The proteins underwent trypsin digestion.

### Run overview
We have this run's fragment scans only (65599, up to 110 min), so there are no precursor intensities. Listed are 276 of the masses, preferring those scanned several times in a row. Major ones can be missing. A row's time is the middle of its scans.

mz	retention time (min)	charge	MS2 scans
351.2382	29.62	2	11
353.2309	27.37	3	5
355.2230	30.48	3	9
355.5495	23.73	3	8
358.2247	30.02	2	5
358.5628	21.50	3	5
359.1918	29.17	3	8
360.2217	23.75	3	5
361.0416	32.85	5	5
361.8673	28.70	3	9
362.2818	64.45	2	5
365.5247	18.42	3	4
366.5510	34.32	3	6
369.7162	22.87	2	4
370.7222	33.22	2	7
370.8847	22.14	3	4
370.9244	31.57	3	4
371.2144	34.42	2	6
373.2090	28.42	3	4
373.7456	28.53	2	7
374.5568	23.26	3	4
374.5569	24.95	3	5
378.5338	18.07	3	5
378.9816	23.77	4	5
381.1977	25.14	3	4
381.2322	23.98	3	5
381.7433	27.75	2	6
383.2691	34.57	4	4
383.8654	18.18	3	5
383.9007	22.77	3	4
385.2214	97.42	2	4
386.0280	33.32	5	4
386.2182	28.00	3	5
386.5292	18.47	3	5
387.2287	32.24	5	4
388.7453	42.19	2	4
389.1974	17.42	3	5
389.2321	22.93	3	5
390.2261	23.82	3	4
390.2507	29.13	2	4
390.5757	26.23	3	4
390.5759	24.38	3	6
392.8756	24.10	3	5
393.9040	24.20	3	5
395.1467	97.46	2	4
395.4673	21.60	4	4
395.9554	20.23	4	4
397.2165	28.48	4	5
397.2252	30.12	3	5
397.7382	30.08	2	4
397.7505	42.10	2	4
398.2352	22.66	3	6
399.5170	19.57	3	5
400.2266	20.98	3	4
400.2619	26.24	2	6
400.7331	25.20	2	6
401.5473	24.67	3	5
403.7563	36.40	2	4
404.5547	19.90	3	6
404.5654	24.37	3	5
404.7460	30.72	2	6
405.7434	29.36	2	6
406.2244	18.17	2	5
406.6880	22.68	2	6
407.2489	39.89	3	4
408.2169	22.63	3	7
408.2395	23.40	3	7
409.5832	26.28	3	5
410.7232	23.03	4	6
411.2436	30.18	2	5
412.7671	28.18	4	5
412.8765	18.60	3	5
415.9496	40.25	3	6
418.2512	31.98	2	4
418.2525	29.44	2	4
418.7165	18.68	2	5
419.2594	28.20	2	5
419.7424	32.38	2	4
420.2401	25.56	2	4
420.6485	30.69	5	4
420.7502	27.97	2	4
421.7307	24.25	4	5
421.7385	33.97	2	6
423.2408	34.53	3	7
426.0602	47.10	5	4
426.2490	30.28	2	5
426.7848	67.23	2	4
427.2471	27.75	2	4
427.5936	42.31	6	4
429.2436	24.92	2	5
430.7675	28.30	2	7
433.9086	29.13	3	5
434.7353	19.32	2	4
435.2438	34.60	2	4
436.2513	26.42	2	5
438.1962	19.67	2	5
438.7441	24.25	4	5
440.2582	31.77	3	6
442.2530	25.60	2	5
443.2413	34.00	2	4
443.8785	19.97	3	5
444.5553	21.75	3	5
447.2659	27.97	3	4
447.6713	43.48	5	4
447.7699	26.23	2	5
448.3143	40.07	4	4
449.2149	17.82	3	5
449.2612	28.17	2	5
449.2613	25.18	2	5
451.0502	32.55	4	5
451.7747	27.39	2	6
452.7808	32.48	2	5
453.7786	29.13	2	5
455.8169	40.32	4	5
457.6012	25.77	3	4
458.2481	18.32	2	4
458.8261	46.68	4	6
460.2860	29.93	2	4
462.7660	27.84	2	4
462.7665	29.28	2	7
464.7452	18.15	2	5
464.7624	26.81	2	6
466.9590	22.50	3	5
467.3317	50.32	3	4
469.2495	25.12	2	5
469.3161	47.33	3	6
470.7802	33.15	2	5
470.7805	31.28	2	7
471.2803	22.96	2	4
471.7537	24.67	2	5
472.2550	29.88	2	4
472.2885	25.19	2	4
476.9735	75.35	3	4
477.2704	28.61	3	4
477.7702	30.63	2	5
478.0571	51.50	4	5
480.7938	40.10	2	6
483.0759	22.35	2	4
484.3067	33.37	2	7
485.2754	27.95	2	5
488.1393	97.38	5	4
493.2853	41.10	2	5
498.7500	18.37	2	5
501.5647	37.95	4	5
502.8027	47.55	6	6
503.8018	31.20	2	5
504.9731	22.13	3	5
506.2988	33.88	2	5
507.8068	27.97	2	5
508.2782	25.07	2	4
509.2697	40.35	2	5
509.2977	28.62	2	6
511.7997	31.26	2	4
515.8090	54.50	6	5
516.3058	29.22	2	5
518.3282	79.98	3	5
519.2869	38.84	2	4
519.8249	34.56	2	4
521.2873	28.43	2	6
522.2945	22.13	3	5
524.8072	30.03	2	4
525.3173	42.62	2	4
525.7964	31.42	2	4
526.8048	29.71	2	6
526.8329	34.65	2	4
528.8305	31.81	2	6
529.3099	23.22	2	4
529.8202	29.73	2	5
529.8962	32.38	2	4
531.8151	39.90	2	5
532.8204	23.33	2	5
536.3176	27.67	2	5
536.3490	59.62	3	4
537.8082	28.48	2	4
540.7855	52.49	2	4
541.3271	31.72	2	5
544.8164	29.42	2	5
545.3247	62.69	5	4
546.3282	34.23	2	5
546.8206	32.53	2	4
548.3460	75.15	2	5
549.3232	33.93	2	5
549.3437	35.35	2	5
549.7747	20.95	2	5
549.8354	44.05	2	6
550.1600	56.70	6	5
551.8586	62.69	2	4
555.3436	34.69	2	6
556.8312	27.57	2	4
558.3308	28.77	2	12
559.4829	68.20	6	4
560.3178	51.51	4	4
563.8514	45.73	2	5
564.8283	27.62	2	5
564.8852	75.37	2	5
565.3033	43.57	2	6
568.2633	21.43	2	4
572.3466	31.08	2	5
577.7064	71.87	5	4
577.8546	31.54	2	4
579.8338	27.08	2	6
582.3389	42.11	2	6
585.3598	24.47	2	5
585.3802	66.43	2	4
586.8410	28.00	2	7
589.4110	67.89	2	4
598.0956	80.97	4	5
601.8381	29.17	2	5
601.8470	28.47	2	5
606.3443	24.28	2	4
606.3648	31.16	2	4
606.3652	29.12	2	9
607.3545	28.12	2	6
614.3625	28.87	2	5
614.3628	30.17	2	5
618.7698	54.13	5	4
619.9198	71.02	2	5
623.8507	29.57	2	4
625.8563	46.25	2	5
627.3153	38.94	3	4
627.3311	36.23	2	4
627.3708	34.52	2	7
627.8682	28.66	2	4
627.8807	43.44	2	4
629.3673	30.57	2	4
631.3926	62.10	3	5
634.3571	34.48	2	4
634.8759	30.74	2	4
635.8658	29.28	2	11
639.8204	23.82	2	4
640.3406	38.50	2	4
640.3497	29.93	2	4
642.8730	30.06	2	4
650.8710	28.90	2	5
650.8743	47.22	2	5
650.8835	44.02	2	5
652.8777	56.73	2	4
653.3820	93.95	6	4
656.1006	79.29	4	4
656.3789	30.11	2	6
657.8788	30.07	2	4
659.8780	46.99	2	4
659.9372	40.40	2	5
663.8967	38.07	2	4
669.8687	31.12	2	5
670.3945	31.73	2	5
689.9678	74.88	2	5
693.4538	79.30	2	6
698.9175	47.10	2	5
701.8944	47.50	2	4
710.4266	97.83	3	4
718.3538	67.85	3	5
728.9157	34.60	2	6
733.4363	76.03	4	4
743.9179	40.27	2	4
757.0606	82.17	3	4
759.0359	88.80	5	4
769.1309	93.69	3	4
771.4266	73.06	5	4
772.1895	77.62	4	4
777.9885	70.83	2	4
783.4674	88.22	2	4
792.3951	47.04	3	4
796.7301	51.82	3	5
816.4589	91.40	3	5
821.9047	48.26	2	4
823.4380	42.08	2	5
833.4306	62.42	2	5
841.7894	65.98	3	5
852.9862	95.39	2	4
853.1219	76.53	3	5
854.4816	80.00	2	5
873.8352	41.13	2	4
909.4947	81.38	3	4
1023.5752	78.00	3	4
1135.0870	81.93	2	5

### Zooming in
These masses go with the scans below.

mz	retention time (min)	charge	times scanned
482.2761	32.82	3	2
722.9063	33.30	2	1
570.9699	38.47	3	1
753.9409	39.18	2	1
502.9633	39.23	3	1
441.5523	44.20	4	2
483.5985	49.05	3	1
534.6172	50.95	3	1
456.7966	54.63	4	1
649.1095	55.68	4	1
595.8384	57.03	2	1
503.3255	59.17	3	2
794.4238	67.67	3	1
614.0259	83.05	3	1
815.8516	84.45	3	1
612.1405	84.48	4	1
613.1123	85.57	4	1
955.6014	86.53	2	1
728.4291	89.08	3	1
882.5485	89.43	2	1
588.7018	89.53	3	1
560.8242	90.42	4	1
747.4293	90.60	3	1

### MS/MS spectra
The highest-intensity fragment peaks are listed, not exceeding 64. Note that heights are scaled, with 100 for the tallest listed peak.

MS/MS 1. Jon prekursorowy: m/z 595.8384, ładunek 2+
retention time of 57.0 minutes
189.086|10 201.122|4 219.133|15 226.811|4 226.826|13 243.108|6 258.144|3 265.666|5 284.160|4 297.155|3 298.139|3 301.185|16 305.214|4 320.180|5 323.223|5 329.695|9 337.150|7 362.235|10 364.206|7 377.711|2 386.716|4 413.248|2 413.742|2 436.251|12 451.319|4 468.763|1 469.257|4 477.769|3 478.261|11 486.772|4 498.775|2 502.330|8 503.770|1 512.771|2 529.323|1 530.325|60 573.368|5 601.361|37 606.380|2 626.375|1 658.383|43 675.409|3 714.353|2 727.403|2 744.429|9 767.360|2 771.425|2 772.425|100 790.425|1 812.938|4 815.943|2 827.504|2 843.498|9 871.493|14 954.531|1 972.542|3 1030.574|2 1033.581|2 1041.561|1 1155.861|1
First choice: (+304.21)-GPAAGNVTSL
Conf.: very strong
Lower-ranked matches: none found
Ion assignments:
m/z 219.133: y2 +SL
m/z 320.180: y3 +T
m/z 362.235: b1 +(+304.21)-G
m/z 530.325: b3 +PA
m/z 601.361: b4 +A
m/z 658.383: b5 +G
m/z 772.425: b6 +N
m/z 871.493: b7 +V
m/z 972.542: b8 +T
m/z 201.122: y2-18
m/z 954.531: b8-18
m/z 1041.561: b9-18
m/z 502.330: a3
m/z 573.368: a4
m/z 744.429: a6
m/z 843.498: a7
m/z 189.086: TS internal
m/z 243.108: AGN internal
m/z 297.155: PAAG internal
m/z 305.214: intact tag

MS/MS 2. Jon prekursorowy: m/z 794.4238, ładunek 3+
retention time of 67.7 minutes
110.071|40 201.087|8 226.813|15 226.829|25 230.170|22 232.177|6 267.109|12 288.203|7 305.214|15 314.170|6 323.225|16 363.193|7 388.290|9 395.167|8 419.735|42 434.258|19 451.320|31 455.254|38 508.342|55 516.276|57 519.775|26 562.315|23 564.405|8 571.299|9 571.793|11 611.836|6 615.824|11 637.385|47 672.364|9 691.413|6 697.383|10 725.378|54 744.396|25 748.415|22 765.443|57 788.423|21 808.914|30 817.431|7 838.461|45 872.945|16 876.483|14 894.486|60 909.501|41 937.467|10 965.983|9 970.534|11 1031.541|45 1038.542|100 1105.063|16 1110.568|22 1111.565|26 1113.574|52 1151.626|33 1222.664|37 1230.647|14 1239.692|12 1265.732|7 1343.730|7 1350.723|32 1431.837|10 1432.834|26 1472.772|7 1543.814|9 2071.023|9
First choice: (+304.21)-EQYLAELAQHEQEGK(+304.21)
Conf.: very strong
Lower-ranked matches: none found
Ion assignments:
m/z 451.320: y1 +K(+304.21)
m/z 508.342: y2 +G
m/z 637.385: y3 +E
m/z 765.443: y4 +Q
m/z 894.486: y5 +E
m/z 1031.541: y6 +H
m/z 516.276: y6(2+)
m/z 1230.647: y8 +AQ
m/z 615.824: y8(2+)
m/z 1343.730: y9 +L
m/z 672.364: y9(2+)
m/z 1472.772: y10 +E
m/z 1543.814: y11 +A
m/z 434.258: b1 +(+304.21)-E
m/z 562.315: b2 +Q
m/z 725.378: b3 +Y
m/z 838.461: b4 +L
m/z 909.501: b5 +A
m/z 1038.542: b6 +E
m/z 1151.626: b7 +L
m/z 1222.664: b8 +A
m/z 1350.723: b9 +Q
m/z 744.396: b10(2+) +H
m/z 808.914: b11(2+) +E
m/z 872.945: b12(2+) +Q
m/z 937.467: b13(2+) +E
m/z 965.983: b14(2+) +G
m/z 748.415: y4-17
m/z 876.483: y5-18
m/z 571.299: y7-18(2+)
m/z 571.793: y7-17(2+)
m/z 697.383: a3
m/z 788.423: p-18(3+)
m/z 201.087: AE internal
m/z 267.109: HE internal
m/z 314.170: LAE internal
m/z 395.167: QHE internal
m/z 110.071: H immonium
m/z 305.214: intact tag

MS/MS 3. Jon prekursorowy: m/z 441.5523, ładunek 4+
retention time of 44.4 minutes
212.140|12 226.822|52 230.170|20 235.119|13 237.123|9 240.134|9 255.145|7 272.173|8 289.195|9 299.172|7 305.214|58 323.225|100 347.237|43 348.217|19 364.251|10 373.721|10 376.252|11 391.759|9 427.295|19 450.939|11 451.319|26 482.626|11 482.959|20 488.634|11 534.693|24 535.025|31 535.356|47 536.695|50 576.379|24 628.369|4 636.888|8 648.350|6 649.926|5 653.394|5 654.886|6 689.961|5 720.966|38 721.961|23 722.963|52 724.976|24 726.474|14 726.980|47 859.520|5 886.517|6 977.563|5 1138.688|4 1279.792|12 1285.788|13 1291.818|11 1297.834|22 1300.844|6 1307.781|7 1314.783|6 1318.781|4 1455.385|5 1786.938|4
First choice: no confident match

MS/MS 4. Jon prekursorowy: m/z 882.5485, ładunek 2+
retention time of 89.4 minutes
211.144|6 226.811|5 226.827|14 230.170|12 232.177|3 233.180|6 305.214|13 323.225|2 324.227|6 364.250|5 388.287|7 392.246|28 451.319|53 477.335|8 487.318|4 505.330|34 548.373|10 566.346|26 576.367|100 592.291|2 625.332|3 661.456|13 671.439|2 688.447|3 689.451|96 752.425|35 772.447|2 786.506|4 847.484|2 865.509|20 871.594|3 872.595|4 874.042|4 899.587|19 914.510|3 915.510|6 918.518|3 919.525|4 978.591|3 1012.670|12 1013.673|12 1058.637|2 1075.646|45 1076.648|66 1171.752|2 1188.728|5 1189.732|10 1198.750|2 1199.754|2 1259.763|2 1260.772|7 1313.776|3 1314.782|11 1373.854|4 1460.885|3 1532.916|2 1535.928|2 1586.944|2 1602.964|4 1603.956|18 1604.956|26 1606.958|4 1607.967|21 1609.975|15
First choice: (+304.21)-SLALPIIWDK(+304.21)
Conf.: very strong
Lower-ranked matches: none found
Ion assignments:
m/z 451.319: y1 +K(+304.21)
m/z 566.346: y2 +D
m/z 752.425: y3 +W
m/z 865.509: y4 +I
m/z 978.591: y5 +I
m/z 1075.646: y6 +P
m/z 1188.728: y7 +L
m/z 1259.763: y8 +A
m/z 392.246: b1 +(+304.21)-S
m/z 505.330: b2 +L
m/z 576.367: b3 +A
m/z 689.451: b4 +L
m/z 786.506: b5 +P
m/z 899.587: b6 +I
m/z 1012.670: b7 +I
m/z 1198.750: b8 +W
m/z 1313.776: b9 +D
m/z 487.318: b2-18
m/z 671.439: b4-18
m/z 364.250: a1
m/z 477.335: a2
m/z 548.373: a3
m/z 661.456: a4
m/z 871.594: a6
m/z 874.042: p-17(2+)
m/z 211.144: LP internal
m/z 324.227: LPI internal
m/z 625.332: PIIWD internal
m/z 305.214: intact tag
m/z 1013.673: b7 13C
m/z 1199.754: b8 13C

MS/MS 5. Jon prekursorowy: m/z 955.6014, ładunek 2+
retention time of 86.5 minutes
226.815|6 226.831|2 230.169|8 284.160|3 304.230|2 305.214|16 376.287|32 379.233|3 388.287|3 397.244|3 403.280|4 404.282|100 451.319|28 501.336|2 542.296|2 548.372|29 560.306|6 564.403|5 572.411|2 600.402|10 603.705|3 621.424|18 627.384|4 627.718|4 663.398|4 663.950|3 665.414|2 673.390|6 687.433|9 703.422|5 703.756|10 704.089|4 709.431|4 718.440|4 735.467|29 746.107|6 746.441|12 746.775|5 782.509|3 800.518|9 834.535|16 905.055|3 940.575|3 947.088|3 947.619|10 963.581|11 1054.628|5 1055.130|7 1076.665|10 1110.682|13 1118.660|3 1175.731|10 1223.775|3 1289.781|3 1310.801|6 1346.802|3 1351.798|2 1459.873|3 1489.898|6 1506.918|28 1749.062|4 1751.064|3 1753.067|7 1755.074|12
First choice: (+304.21)-VPVSIYLVNGIK(+304.21)
Conf.: very strong
Lower-ranked matches: none found
Ion assignments:
m/z 451.319: y1 +K(+304.21)
m/z 564.403: y2 +I
m/z 621.424: y3 +G
m/z 735.467: y4 +N
m/z 834.535: y5 +V
m/z 947.619: y6 +L
m/z 1110.682: y7 +Y
m/z 1223.775: y8 +I
m/z 1310.801: y9 +S
m/z 1506.918: y11 +PV
m/z 404.282: b1 +(+304.21)-V
m/z 501.336: b2 +P
m/z 600.402: b3 +V
m/z 687.433: b4 +S
m/z 800.518: b5 +I
m/z 963.581: b6 +Y
m/z 1076.665: b7 +L
m/z 1175.731: b8 +V
m/z 1289.781: b9 +N
m/z 1346.802: b10 +G
m/z 1459.873: b11 +I
m/z 718.440: y4-17
m/z 1489.898: y11-17
m/z 782.509: b5-18
m/z 376.287: a1
m/z 572.411: a3
m/z 947.088: p-17(2+)
m/z 284.160: PVS internal
m/z 397.244: PVSI internal
m/z 560.306: PVSIY internal
m/z 673.390: PVSIYL internal
m/z 305.214: intact tag

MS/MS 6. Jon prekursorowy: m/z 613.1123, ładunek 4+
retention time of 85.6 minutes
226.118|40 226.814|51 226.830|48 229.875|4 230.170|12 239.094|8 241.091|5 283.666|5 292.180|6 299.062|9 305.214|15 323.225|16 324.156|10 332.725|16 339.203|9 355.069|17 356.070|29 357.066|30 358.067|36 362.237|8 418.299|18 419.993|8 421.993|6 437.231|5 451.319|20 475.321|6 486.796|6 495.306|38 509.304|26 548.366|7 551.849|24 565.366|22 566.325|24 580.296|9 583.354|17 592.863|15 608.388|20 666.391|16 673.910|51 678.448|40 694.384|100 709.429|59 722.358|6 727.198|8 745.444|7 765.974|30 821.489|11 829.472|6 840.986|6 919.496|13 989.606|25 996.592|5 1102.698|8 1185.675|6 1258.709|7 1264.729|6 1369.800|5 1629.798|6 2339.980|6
First choice: (+304.21)-GFGQPQLAMILPLDGRK(+304.21)
Conf.: very strong
Lower-ranked matches: none found
Ion assignments:
m/z 451.319: y1 +K(+304.21)
m/z 332.725: y3(2+) +GR
m/z 989.606: y6 +PLD
m/z 495.306: y6(2+)
m/z 1102.698: y7 +L
m/z 551.849: y7(2+)
m/z 608.388: y8(2+) +I
m/z 673.910: y9(2+) +M
m/z 709.429: y10(2+) +A
m/z 765.974: y11(2+) +L
m/z 362.237: b1 +(+304.21)-G
m/z 509.304: b2 +F
m/z 566.325: b3 +G
m/z 694.384: b4 +Q
m/z 919.496: b6 +PQ
m/z 486.796: y6-17(2+)
m/z 821.489: y12-17(2+)
m/z 666.391: a4
m/z 226.118: QP internal
m/z 339.203: PQL internal
m/z 305.214: intact tag

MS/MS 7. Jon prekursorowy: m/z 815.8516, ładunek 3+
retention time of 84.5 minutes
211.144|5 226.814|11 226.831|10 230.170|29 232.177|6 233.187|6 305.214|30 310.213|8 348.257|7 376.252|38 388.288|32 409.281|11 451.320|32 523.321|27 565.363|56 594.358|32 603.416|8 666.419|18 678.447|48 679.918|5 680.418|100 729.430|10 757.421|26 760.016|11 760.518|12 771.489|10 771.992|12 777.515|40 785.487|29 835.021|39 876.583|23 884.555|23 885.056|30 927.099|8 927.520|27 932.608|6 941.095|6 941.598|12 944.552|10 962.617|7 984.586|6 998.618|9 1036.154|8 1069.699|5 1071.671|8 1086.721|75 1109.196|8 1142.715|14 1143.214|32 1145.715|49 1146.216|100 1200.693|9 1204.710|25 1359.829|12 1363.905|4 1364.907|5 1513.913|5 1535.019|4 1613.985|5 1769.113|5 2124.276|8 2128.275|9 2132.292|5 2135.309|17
First choice: (+304.21)-AFAYGLK(+304.21)PIVVINK(+304.21)
Conf.: very strong
Lower-ranked matches: none found
Ion assignments:
m/z 451.320: y1 +K(+304.21)
m/z 565.363: y2 +N
m/z 678.447: y3 +I
m/z 777.515: y4 +V
m/z 876.583: y5 +V
m/z 1086.721: y7 +PI
m/z 760.016: y8(2+) +K(+304.21)
m/z 376.252: b1 +(+304.21)-A
m/z 523.321: b2 +F
m/z 594.358: b3 +A
m/z 757.421: b4 +Y
m/z 927.520: b6 +GL
m/z 1359.829: b7 +K(+304.21)
m/z 680.418: b7(2+)
m/z 785.487: b9(2+) +PI
m/z 835.021: b10(2+) +V
m/z 884.555: b11(2+) +V
m/z 941.095: b12(2+) +I
m/z 1069.699: y7-17
m/z 348.257: a1
m/z 729.430: a4
m/z 211.144: PI internal
m/z 310.213: PIV internal
m/z 409.281: PIVV internal
m/z 603.416: GLK(+304.21) internal
m/z 305.214: intact tag
m/z 760.518: y8(2+) 13C
m/z 885.056: b11(2+) 13C
m/z 941.598: b12(2+) 13C

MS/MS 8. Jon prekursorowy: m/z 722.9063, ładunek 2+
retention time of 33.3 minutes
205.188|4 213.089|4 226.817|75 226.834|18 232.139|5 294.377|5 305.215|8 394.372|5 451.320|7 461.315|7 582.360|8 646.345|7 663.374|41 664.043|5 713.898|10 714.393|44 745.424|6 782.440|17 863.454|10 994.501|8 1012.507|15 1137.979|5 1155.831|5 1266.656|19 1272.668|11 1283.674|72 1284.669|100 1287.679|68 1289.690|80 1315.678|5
First choice: (+304.21)-RSDAEMK(+304.21)
Conf.: strong
Lower-ranked matches: none found
Ion assignments:
m/z 451.320: y1 +K(+304.21)
m/z 582.360: y2 +M
m/z 782.440: y4 +AE
m/z 461.315: b1 +(+304.21)-R
m/z 663.374: b3 +SD
m/z 863.454: b5 +AE
m/z 994.501: b6 +M
m/z 646.345: b3-17
m/z 713.898: p-18(2+)
m/z 714.393: p-17(2+)
m/z 305.215: intact tag

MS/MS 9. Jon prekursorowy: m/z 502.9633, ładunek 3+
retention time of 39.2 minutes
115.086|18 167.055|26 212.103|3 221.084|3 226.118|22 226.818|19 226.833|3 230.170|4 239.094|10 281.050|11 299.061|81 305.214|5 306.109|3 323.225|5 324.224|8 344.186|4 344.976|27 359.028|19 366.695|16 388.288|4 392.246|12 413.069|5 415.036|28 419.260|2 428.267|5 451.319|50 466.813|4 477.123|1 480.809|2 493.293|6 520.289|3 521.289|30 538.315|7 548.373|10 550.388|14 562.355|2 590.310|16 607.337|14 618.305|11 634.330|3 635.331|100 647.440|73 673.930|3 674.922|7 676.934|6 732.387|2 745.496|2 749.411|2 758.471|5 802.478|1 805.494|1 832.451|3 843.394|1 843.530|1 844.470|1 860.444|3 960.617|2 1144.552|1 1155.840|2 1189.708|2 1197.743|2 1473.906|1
First choice: (+304.21)-SENPQPVK(+304.21)
Conf.: very strong
Lower-ranked matches: none found
Ion assignments:
m/z 451.319: y1 +K(+304.21)
m/z 550.388: y2 +V
m/z 647.440: y3 +P
m/z 324.224: y3(2+)
m/z 392.246: b1 +(+304.21)-S
m/z 521.289: b2 +E
m/z 635.331: b3 +N
m/z 732.387: b4 +P
m/z 860.444: b5 +Q
m/z 758.471: y4-17
m/z 428.267: y5-17(2+)
m/z 618.305: b3-17
m/z 493.293: a2
m/z 607.337: a3
m/z 832.451: a5
m/z 212.103: NP internal
m/z 226.118: PQ internal
m/z 305.214: intact tag

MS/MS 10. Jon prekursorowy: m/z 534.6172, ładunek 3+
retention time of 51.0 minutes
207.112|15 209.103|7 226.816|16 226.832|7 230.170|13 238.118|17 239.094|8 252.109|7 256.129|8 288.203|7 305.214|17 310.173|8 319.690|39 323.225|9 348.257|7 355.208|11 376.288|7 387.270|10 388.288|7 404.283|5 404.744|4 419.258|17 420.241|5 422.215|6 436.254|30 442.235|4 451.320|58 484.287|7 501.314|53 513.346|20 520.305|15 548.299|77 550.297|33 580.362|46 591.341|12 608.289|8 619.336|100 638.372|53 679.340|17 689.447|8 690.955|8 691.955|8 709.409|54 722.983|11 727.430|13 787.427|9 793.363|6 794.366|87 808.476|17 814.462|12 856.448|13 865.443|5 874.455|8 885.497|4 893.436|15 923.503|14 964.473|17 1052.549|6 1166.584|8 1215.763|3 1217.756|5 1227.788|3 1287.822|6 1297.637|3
First choice: (+304.21)-MNEDVAHNVLR
Conf.: very strong
Lower-ranked matches: none found
Ion assignments:
m/z 288.203: y2 +LR
m/z 387.270: y3 +V
m/z 501.314: y4 +N
m/z 638.372: y5 +H
m/z 319.690: y5(2+)
m/z 709.409: y6 +A
m/z 355.208: y6(2+)
m/z 808.476: y7 +V
m/z 404.744: y7(2+)
m/z 923.503: y8 +D
m/z 1052.549: y9 +E
m/z 1166.584: y10 +N
m/z 436.254: b1 +(+304.21)-M
m/z 550.297: b2 +N
m/z 679.340: b3 +E
m/z 794.366: b4 +D
m/z 893.436: b5 +V
m/z 964.473: b6 +A
m/z 608.289: b8(2+) +HN
m/z 484.287: y4-17
m/z 865.443: a5
m/z 209.103: AH internal
m/z 252.109: HN internal
m/z 422.215: VAHN internal
m/z 305.214: intact tag
Probably co-isolated: (+304.21)-NEAPASFEK(+304.21)/3 at m/z 534.30, with y1 451.320, b2 548.299, y2 580.362, b3 619.336, y3 727.430, b5 787.427, y4 814.462, b6 874.455, y5 885.497

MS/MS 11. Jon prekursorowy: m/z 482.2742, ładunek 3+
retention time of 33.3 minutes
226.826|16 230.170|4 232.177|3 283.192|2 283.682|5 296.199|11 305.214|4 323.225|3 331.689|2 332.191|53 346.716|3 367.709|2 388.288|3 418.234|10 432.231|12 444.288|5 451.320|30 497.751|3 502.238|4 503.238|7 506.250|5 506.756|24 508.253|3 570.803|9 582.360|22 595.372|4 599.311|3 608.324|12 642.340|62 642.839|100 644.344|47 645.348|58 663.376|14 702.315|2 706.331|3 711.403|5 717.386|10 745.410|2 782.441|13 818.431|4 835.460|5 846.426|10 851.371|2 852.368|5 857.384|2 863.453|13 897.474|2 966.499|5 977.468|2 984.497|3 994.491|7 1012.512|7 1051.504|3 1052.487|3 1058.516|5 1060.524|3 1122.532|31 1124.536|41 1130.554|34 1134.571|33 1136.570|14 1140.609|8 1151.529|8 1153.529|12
The same neutral mass as scan 8, at another charge and at about the same time. The peaks in common include that scan's b3, b5, b6, y1, y2 and y4.
First choice: (+304.21)-RSDAEMK(+304.21)
Conf.: very strong
Lower-ranked matches: none found
Ion assignments:
m/z 451.320: y1 +K(+304.21)
m/z 582.360: y2 +M
m/z 711.403: y3 +E
m/z 782.441: y4 +A
m/z 897.474: y5 +D
m/z 984.497: y6 +S
m/z 663.376: b3 +(+304.21)-RSD
m/z 332.191: b3(2+)
m/z 367.709: b4(2+) +A
m/z 863.453: b5 +E
m/z 432.231: b5(2+)
m/z 994.491: b6 +M
m/z 497.751: b6(2+)
m/z 717.386: b4-17
m/z 846.426: b5-17
m/z 977.468: b6-17
m/z 835.460: a5
m/z 966.499: a6
m/z 305.214: intact tag

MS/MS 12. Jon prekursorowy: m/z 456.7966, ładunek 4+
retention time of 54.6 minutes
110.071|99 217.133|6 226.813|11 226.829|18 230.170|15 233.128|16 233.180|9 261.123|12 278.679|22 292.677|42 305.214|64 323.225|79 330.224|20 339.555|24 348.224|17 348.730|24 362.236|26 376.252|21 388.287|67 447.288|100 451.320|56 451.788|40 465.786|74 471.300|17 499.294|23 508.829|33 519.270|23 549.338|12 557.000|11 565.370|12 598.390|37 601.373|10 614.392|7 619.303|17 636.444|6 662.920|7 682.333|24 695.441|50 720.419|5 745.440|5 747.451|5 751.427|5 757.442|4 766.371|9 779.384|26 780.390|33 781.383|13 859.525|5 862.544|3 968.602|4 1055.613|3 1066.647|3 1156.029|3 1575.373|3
First choice: (+304.21)-AAHK(+304.21)LPFK(+304.21)
Conf.: very strong
Lower-ranked matches: none found
Ion assignments:
m/z 451.320: y1 +K(+304.21)
m/z 598.390: y2 +F
m/z 695.441: y3 +P
m/z 348.224: y3(2+)
m/z 376.252: b1 +(+304.21)-A
m/z 447.288: b2 +A
m/z 292.677: b3(2+) +H
m/z 508.829: b4(2+) +K(+304.21)
m/z 339.555: b4(3+)
m/z 565.370: b5(2+) +L
m/z 110.071: H immonium
m/z 305.214: intact tag

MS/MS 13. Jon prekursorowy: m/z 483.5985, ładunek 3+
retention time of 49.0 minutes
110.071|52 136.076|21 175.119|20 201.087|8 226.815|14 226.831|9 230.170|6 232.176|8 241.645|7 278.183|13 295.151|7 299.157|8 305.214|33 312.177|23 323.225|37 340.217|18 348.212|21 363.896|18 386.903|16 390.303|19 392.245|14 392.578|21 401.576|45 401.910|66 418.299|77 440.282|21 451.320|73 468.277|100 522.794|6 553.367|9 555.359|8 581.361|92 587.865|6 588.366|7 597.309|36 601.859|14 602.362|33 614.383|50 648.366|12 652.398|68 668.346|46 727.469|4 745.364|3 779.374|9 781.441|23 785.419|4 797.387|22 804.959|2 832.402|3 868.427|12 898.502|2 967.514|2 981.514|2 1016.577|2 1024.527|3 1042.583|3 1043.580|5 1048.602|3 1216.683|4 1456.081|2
First choice: (+304.21)-YLAEADGIHR
Conf.: very strong
Lower-ranked matches: none found
Ion assignments:
m/z 175.119: y1 +R
m/z 312.177: y2 +H
m/z 241.645: y4(2+) +GI
m/z 597.309: y5 +D
m/z 299.157: y5(2+)
m/z 668.346: y6 +A
m/z 797.387: y7 +E
m/z 868.427: y8 +A
m/z 981.514: y9 +L
m/z 468.277: b1 +(+304.21)-Y
m/z 581.361: b2 +L
m/z 652.398: b3 +A
m/z 781.441: b4 +E
m/z 1024.527: b7 +ADG
m/z 295.151: y2-17
m/z 779.374: y7-18
m/z 440.282: a1
m/z 553.367: a2
m/z 201.087: AE internal
m/z 110.071: H immonium
m/z 136.076: Y immonium
m/z 305.214: intact tag

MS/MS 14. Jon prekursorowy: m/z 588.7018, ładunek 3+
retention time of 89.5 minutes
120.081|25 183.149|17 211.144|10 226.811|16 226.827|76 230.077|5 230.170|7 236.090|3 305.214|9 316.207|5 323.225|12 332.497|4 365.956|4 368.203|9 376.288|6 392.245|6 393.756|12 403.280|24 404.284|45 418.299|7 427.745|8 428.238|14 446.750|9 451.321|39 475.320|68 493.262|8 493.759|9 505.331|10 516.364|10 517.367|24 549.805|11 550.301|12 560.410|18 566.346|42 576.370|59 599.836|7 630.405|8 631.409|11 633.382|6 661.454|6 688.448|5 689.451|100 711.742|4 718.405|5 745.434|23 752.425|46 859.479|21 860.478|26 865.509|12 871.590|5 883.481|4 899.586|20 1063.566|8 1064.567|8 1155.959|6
The same neutral mass as scan 4, in a different charge state and at about the same time. Recurring here: scan 4's b2, b3, b4, b6, y1, y2, y3 and y4.
First choice: (+304.21)-SLALPIIWDK(+304.21)
Conf.: very strong
Lower-ranked matches: none found
Ion assignments:
m/z 451.321: y1 +K(+304.21)
m/z 566.346: y2 +D
m/z 752.425: y3 +W
m/z 865.509: y4 +I
m/z 392.245: b1 +(+304.21)-S
m/z 505.331: b2 +L
m/z 576.370: b3 +A
m/z 689.451: b4 +L
m/z 899.586: b6 +PI
m/z 368.203: y3-17(2+)
m/z 661.454: a4
m/z 871.590: a6
m/z 305.214: intact tag

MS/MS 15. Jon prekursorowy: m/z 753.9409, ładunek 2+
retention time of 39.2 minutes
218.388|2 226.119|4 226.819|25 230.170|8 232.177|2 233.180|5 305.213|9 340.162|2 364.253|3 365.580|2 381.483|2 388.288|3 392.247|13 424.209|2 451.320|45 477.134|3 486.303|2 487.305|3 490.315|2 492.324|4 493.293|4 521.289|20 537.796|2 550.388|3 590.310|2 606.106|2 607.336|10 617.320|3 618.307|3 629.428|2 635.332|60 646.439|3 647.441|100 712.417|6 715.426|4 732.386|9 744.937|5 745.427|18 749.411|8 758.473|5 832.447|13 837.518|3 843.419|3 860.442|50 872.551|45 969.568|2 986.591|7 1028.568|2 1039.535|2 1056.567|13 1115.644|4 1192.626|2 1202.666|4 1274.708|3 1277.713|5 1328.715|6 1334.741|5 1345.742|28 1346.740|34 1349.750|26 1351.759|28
The same neutral mass as scan 9, in a different charge state and at about the same time. Shared peaks include scan 9's b1, b2, b3, b4, b5, y1, y2 and y3.
First choice: (+304.21)-SENPQPVK(+304.21)
Conf.: very strong
Lower-ranked matches: none found
Ion assignments:
m/z 451.320: y1 +K(+304.21)
m/z 550.388: y2 +V
m/z 647.441: y3 +P
m/z 872.551: y5 +PQ
m/z 986.591: y6 +N
m/z 1115.644: y7 +E
m/z 392.247: b1 +(+304.21)-S
m/z 521.289: b2 +E
m/z 635.332: b3 +N
m/z 732.386: b4 +P
m/z 860.442: b5 +Q
m/z 1056.567: b7 +PV
m/z 629.428: y3-18
m/z 758.473: y4-17
m/z 969.568: y6-17
m/z 617.320: b3-18
m/z 618.307: b3-17
m/z 843.419: b5-17
m/z 1039.535: b7-17
m/z 364.253: a1
m/z 493.293: a2
m/z 607.336: a3
m/z 832.447: a5
m/z 1028.568: a7
m/z 744.937: p-18(2+)
m/z 745.427: p-17(2+)
m/z 226.119: PQ internal
m/z 340.162: NPQ internal
m/z 305.213: intact tag

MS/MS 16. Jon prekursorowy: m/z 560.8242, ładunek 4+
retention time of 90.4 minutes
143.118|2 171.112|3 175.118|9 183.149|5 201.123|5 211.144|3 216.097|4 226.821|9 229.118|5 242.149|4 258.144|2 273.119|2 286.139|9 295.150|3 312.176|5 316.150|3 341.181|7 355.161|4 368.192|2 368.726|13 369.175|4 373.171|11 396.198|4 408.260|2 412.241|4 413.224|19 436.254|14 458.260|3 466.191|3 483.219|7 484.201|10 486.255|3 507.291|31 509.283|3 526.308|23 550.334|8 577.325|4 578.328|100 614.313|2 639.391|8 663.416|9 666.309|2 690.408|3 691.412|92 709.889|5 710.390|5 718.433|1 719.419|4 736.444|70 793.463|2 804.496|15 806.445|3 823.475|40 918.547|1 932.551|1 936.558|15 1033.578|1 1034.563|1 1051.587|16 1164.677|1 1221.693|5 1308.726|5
First choice: (+304.21)-MAALIQSGLDLSPIITHR
Conf.: very strong
Lower-ranked matches: none found
Ion assignments:
m/z 175.118: y1 +R
m/z 312.176: y2 +H
m/z 413.224: y3 +T
m/z 526.308: y4 +I
m/z 639.391: y5 +I
m/z 736.444: y6 +P
m/z 368.726: y6(2+)
m/z 823.475: y7 +S
m/z 412.241: y7(2+)
m/z 936.558: y8 +L
m/z 1051.587: y9 +D
m/z 1164.677: y10 +L
m/z 1221.693: y11 +G
m/z 1308.726: y12 +S
m/z 436.254: b1 +(+304.21)-M
m/z 507.291: b2 +A
m/z 578.328: b3 +A
m/z 691.412: b4 +L
m/z 804.496: b5 +I
m/z 932.551: b6 +Q
m/z 1033.578: b17(2+)
m/z 295.150: y2-17
m/z 396.198: y3-17
m/z 509.283: y4-17
m/z 718.433: y6-18
m/z 719.419: y6-17
m/z 806.445: y7-17
m/z 918.547: y8-18
m/z 1034.563: y9-17
m/z 709.889: y13-18(2+)
m/z 408.260: a1
m/z 550.334: a3
m/z 663.416: a4
m/z 143.118: GL-28 internal
m/z 171.112: GL internal
m/z 183.149: PI-28 internal
m/z 201.123: LS internal
m/z 211.144: PI internal
m/z 216.097: QS internal
m/z 229.118: LD internal
m/z 242.149: IQ internal
m/z 258.144: SGL internal
m/z 273.119: QSG internal
m/z 286.139: GLD internal
m/z 316.150: DLS internal
m/z 373.171: SGLD internal
m/z 710.390: y13-18(2+) 13C

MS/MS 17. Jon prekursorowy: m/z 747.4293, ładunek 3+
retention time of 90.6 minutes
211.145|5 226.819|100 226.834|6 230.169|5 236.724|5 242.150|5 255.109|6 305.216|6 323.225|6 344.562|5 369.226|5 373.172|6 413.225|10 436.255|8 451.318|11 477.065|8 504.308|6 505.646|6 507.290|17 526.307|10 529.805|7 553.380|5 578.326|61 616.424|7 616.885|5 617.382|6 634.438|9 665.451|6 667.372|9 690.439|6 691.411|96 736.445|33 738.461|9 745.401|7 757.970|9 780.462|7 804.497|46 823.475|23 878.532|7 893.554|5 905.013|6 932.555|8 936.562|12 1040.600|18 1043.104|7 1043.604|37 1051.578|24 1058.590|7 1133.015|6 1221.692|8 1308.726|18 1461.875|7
Same neutral mass as scan 16, at another charge and at about the same time. Shared peaks include that scan's y3, y4, y6, y7, y8, y9, y11 and y12.
First choice: (+304.21)-MAALIQSGLDLSPIITHR
Conf.: very strong
Lower-ranked matches: none found
Ion assignments:
m/z 413.225: y3 +THR
m/z 526.307: y4 +I
m/z 736.445: y6 +PI
m/z 823.475: y7 +S
m/z 936.562: y8 +L
m/z 1051.578: y9 +D
m/z 1221.692: y11 +GL
m/z 1308.726: y12 +S
m/z 436.255: b1 +(+304.21)-M
m/z 507.290: b2 +A
m/z 578.326: b3 +A
m/z 691.411: b4 +L
m/z 804.497: b5 +I
m/z 932.555: b6 +Q
m/z 1058.590: b8-18
m/z 211.145: PI internal
m/z 242.150: IQ internal
m/z 373.172: SGLD internal
m/z 305.216: intact tag

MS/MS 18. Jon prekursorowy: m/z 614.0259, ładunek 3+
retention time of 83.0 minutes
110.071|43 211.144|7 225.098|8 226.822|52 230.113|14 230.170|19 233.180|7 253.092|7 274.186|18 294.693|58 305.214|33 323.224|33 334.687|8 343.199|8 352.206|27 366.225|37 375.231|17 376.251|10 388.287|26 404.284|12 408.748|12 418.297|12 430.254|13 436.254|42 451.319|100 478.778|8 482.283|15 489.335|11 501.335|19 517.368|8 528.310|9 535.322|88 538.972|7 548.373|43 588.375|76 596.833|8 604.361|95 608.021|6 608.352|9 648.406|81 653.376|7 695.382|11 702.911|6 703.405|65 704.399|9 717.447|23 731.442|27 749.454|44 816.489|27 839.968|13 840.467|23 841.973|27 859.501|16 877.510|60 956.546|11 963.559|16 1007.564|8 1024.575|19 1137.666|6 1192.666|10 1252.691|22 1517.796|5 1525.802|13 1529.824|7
First choice: (+304.21)-MVLTQFLDHK(+304.21)
Conf.: very strong
Lower-ranked matches: none found
Ion assignments:
m/z 451.319: y1 +K(+304.21)
m/z 588.375: y2 +H
m/z 294.693: y2(2+)
m/z 703.405: y3 +D
m/z 352.206: y3(2+)
m/z 816.489: y4 +L
m/z 408.748: y4(2+)
m/z 963.559: y5 +F
m/z 482.283: y5(2+)
m/z 1192.666: y7 +TQ
m/z 596.833: y7(2+)
m/z 653.376: y8(2+) +L
m/z 702.911: y9(2+) +V
m/z 436.254: b1 +(+304.21)-M
m/z 535.322: b2 +V
m/z 648.406: b3 +L
m/z 749.454: b4 +T
m/z 877.510: b5 +Q
m/z 1024.575: b6 +F
m/z 1137.666: b7 +L
m/z 1252.691: b8 +D
m/z 695.382: b9(2+) +H
m/z 343.199: y3-18(2+)
m/z 731.442: b4-18
m/z 859.501: b5-18
m/z 608.021: p-18(3+)
m/z 608.352: p-17(3+)
m/z 225.098: DH-28 internal
m/z 230.113: TQ internal
m/z 253.092: DH internal
m/z 110.071: H immonium
m/z 305.214: intact tag

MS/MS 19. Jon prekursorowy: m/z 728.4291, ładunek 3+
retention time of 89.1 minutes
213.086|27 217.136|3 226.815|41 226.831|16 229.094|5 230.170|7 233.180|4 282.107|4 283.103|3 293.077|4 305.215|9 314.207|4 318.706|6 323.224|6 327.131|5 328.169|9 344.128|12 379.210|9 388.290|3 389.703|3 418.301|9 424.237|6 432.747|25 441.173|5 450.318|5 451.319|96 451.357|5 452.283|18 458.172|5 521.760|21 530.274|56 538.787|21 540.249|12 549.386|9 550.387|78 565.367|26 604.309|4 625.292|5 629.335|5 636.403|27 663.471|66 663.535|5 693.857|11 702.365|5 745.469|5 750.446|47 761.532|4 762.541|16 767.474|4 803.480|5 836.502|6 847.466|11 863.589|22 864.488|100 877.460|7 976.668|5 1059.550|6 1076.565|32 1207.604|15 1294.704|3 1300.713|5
First choice: (+304.21)-FLANNPDMITVLVK(+304.21)
Conf.: very strong
Lower-ranked matches: none found
Ion assignments:
m/z 451.319: y1 +K(+304.21)
m/z 550.387: y2 +V
m/z 663.471: y3 +L
m/z 762.541: y4 +V
m/z 863.589: y5 +T
m/z 976.668: y6 +I
m/z 452.283: b1 +(+304.21)-F
m/z 565.367: b2 +L
m/z 636.403: b3 +A
m/z 750.446: b4 +N
m/z 864.488: b5 +N
m/z 1076.565: b7 +PD
m/z 1207.604: b8 +M
m/z 847.466: b5-17
m/z 1059.550: b7-17
m/z 213.086: PD internal
m/z 229.094: NN internal
m/z 314.207: ITV internal
m/z 327.131: NPD internal
m/z 344.128: PDM internal
m/z 441.173: NNPD internal
m/z 458.172: NPDM internal
m/z 305.215: intact tag

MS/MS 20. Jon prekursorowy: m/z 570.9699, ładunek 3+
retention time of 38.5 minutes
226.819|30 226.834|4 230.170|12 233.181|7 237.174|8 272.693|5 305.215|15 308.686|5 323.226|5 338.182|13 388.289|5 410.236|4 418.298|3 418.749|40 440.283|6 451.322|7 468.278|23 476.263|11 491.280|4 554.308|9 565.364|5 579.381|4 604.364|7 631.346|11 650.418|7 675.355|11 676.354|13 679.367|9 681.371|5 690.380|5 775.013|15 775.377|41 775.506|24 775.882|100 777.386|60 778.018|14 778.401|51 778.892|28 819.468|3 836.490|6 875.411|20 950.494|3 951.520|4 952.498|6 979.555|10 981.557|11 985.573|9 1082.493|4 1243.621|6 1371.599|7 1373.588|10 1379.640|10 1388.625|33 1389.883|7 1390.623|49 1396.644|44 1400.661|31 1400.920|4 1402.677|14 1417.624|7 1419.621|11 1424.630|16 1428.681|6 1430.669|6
First choice: (+304.21)-YYEDNK(+304.21)DR
Conf.: strong
Lower-ranked matches: none found
Ion assignments:
m/z 836.490: y4
m/z 418.749: y4(2+)
m/z 951.520: y5 +D
m/z 476.263: y5(2+)
m/z 1243.621: y7 +YE
m/z 468.278: b1 +(+304.21)-Y
m/z 631.346: b2 +Y
m/z 875.411: b4 +ED
m/z 819.468: y4-17
m/z 410.236: y4-17(2+)
m/z 440.283: a1
m/z 305.215: intact tag

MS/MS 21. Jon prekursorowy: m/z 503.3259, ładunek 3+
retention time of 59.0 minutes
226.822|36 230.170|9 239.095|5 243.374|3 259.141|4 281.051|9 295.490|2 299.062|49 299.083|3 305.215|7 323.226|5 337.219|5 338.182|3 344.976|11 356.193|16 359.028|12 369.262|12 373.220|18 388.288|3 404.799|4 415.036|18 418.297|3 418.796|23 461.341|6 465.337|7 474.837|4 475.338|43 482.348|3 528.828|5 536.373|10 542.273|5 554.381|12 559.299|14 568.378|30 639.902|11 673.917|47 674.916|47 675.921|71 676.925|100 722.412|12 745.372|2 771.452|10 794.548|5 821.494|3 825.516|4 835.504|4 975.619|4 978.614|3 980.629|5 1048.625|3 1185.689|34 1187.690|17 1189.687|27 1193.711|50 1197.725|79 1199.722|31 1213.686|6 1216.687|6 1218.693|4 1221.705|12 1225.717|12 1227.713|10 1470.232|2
First choice: (+304.21)-K(+304.21)VIWPTR
Conf.: strong
Lower-ranked matches: none found
Ion assignments:
m/z 373.220: y3 +PTR
m/z 559.299: y4 +W
m/z 771.452: y6 +VI
m/z 369.262: b1(2+) +(+304.21)-K(+304.21)
m/z 418.796: b2(2+) +V
m/z 475.338: b3(2+) +I
m/z 568.378: b4(2+) +W
m/z 259.141: y2-17
m/z 356.193: y3-17
m/z 542.273: y4-17
m/z 305.215: intact tag

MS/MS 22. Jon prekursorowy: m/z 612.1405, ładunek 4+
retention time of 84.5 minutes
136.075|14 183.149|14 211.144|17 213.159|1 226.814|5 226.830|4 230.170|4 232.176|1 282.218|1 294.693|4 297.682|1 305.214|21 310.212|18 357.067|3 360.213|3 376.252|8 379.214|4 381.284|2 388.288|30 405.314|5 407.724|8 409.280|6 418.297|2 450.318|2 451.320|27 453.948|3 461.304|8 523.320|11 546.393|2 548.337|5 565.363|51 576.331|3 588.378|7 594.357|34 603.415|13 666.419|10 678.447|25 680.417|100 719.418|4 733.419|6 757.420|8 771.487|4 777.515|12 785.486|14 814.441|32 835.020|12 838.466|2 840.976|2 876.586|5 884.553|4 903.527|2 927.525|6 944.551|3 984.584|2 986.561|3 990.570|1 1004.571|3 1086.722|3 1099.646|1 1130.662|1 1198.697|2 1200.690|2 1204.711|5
The same neutral mass as scan 7, at another charge and at about the same time. Shared peaks include that scan's b10(2+), b11(2+), y1, y2, y3, y4, y5 and y7.
First choice: (+304.21)-AFAYGLK(+304.21)PIVVINK(+304.21)
Conf.: very strong
Lower-ranked matches: none found
Ion assignments:
m/z 451.320: y1 +K(+304.21)
m/z 565.363: y2 +N
m/z 678.447: y3 +I
m/z 777.515: y4 +V
m/z 876.586: y5 +V
m/z 1086.722: y7 +PI
m/z 376.252: b1 +(+304.21)-A
m/z 523.320: b2 +F
m/z 594.357: b3 +A
m/z 757.420: b4 +Y
m/z 814.441: b5 +G
m/z 927.525: b6 +L
m/z 680.417: b7(2+) +K(+304.21)
m/z 785.486: b9(2+) +PI
m/z 835.020: b10(2+) +V
m/z 884.553: b11(2+) +V
m/z 548.337: y2-17
m/z 183.149: PI-28 internal
m/z 211.144: PI internal
m/z 213.159: IV internal
m/z 310.212: PIV internal
m/z 409.280: PIVV internal
m/z 546.393: LK(+304.21) internal
m/z 603.415: GLK(+304.21) internal
m/z 136.075: Y immonium
m/z 305.214: intact tag
Probably co-isolated: (+304.21)-LWEIGTIMHK(+304.21)/3 at m/z 612.69, with y2 588.378, y3 719.418, b3 733.419, b5 903.527, y6 990.570, b6 1004.571

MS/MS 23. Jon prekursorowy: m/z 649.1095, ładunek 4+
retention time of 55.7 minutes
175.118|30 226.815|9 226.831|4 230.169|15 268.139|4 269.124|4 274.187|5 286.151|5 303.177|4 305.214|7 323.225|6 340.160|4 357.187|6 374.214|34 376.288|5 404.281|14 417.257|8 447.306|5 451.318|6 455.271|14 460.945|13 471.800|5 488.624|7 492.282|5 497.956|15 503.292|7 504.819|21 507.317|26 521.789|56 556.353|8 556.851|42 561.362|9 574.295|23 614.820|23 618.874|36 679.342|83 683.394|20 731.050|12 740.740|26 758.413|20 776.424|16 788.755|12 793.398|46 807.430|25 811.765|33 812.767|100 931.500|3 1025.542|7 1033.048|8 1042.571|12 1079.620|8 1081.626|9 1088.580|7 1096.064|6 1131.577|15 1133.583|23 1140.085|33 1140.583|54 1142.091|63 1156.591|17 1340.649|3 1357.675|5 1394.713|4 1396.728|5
First choice: (+304.21)-VGK(+304.21)DLDEADRQALAEAQR
Conf.: very strong
Lower-ranked matches: none found
Ion assignments:
m/z 175.118: y1 +R
m/z 303.177: y2 +Q
m/z 374.214: y3 +A
m/z 574.295: y5 +AE
m/z 758.413: y7 +AL
m/z 1042.571: y9 +RQ
m/z 521.789: y9(2+)
m/z 614.820: y11(2+) +AD
m/z 1357.675: y12 +E
m/z 679.342: y12(2+)
m/z 793.398: y14(2+) +LD
m/z 404.281: b1 +(+304.21)-V
m/z 447.306: b3(2+) +GK(+304.21)
m/z 504.819: b4(2+) +D
m/z 561.362: b5(2+) +L
m/z 618.874: b6(2+) +D
m/z 683.394: b7(2+) +E
m/z 776.424: b9(2+) +AD
m/z 740.740: b15(3+)
m/z 286.151: y2-17
m/z 357.187: y3-17
m/z 1025.542: y9-17
m/z 1340.649: y12-17
m/z 376.288: a1
m/z 305.214: intact tag

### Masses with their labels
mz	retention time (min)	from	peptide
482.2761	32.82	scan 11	(+304.21)-RSDAEMK(+304.21)
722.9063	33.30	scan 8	(+304.21)-RSDAEMK(+304.21)
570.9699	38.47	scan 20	(+304.21)-YYEDNK(+304.21)DR
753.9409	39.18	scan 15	(+304.21)-SENPQPVK(+304.21)
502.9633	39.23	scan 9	(+304.21)-SENPQPVK(+304.21)
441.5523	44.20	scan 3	unlabelled
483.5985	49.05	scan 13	(+304.21)-YLAEADGIHR
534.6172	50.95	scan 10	(+304.21)-MNEDVAHNVLR
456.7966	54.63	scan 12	(+304.21)-AAHK(+304.21)LPFK(+304.21)
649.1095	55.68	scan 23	(+304.21)-VGK(+304.21)DLDEADRQALAEAQR
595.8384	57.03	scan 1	(+304.21)-GPAAGNVTSL
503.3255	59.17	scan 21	(+304.21)-K(+304.21)VIWPTR
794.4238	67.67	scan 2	(+304.21)-EQYLAELAQHEQEGK(+304.21)
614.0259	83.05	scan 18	(+304.21)-MVLTQFLDHK(+304.21)
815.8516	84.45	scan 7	(+304.21)-AFAYGLK(+304.21)PIVVINK(+304.21)
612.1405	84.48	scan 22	(+304.21)-AFAYGLK(+304.21)PIVVINK(+304.21)
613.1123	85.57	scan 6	(+304.21)-GFGQPQLAMILPLDGRK(+304.21)
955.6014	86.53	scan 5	(+304.21)-VPVSIYLVNGIK(+304.21)
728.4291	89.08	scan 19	(+304.21)-FLANNPDMITVLVK(+304.21)
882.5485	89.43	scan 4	(+304.21)-SLALPIIWDK(+304.21)
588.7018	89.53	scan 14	(+304.21)-SLALPIIWDK(+304.21)
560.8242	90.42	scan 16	(+304.21)-MAALIQSGLDLSPIITHR
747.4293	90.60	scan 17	(+304.21)-MAALIQSGLDLSPIITHR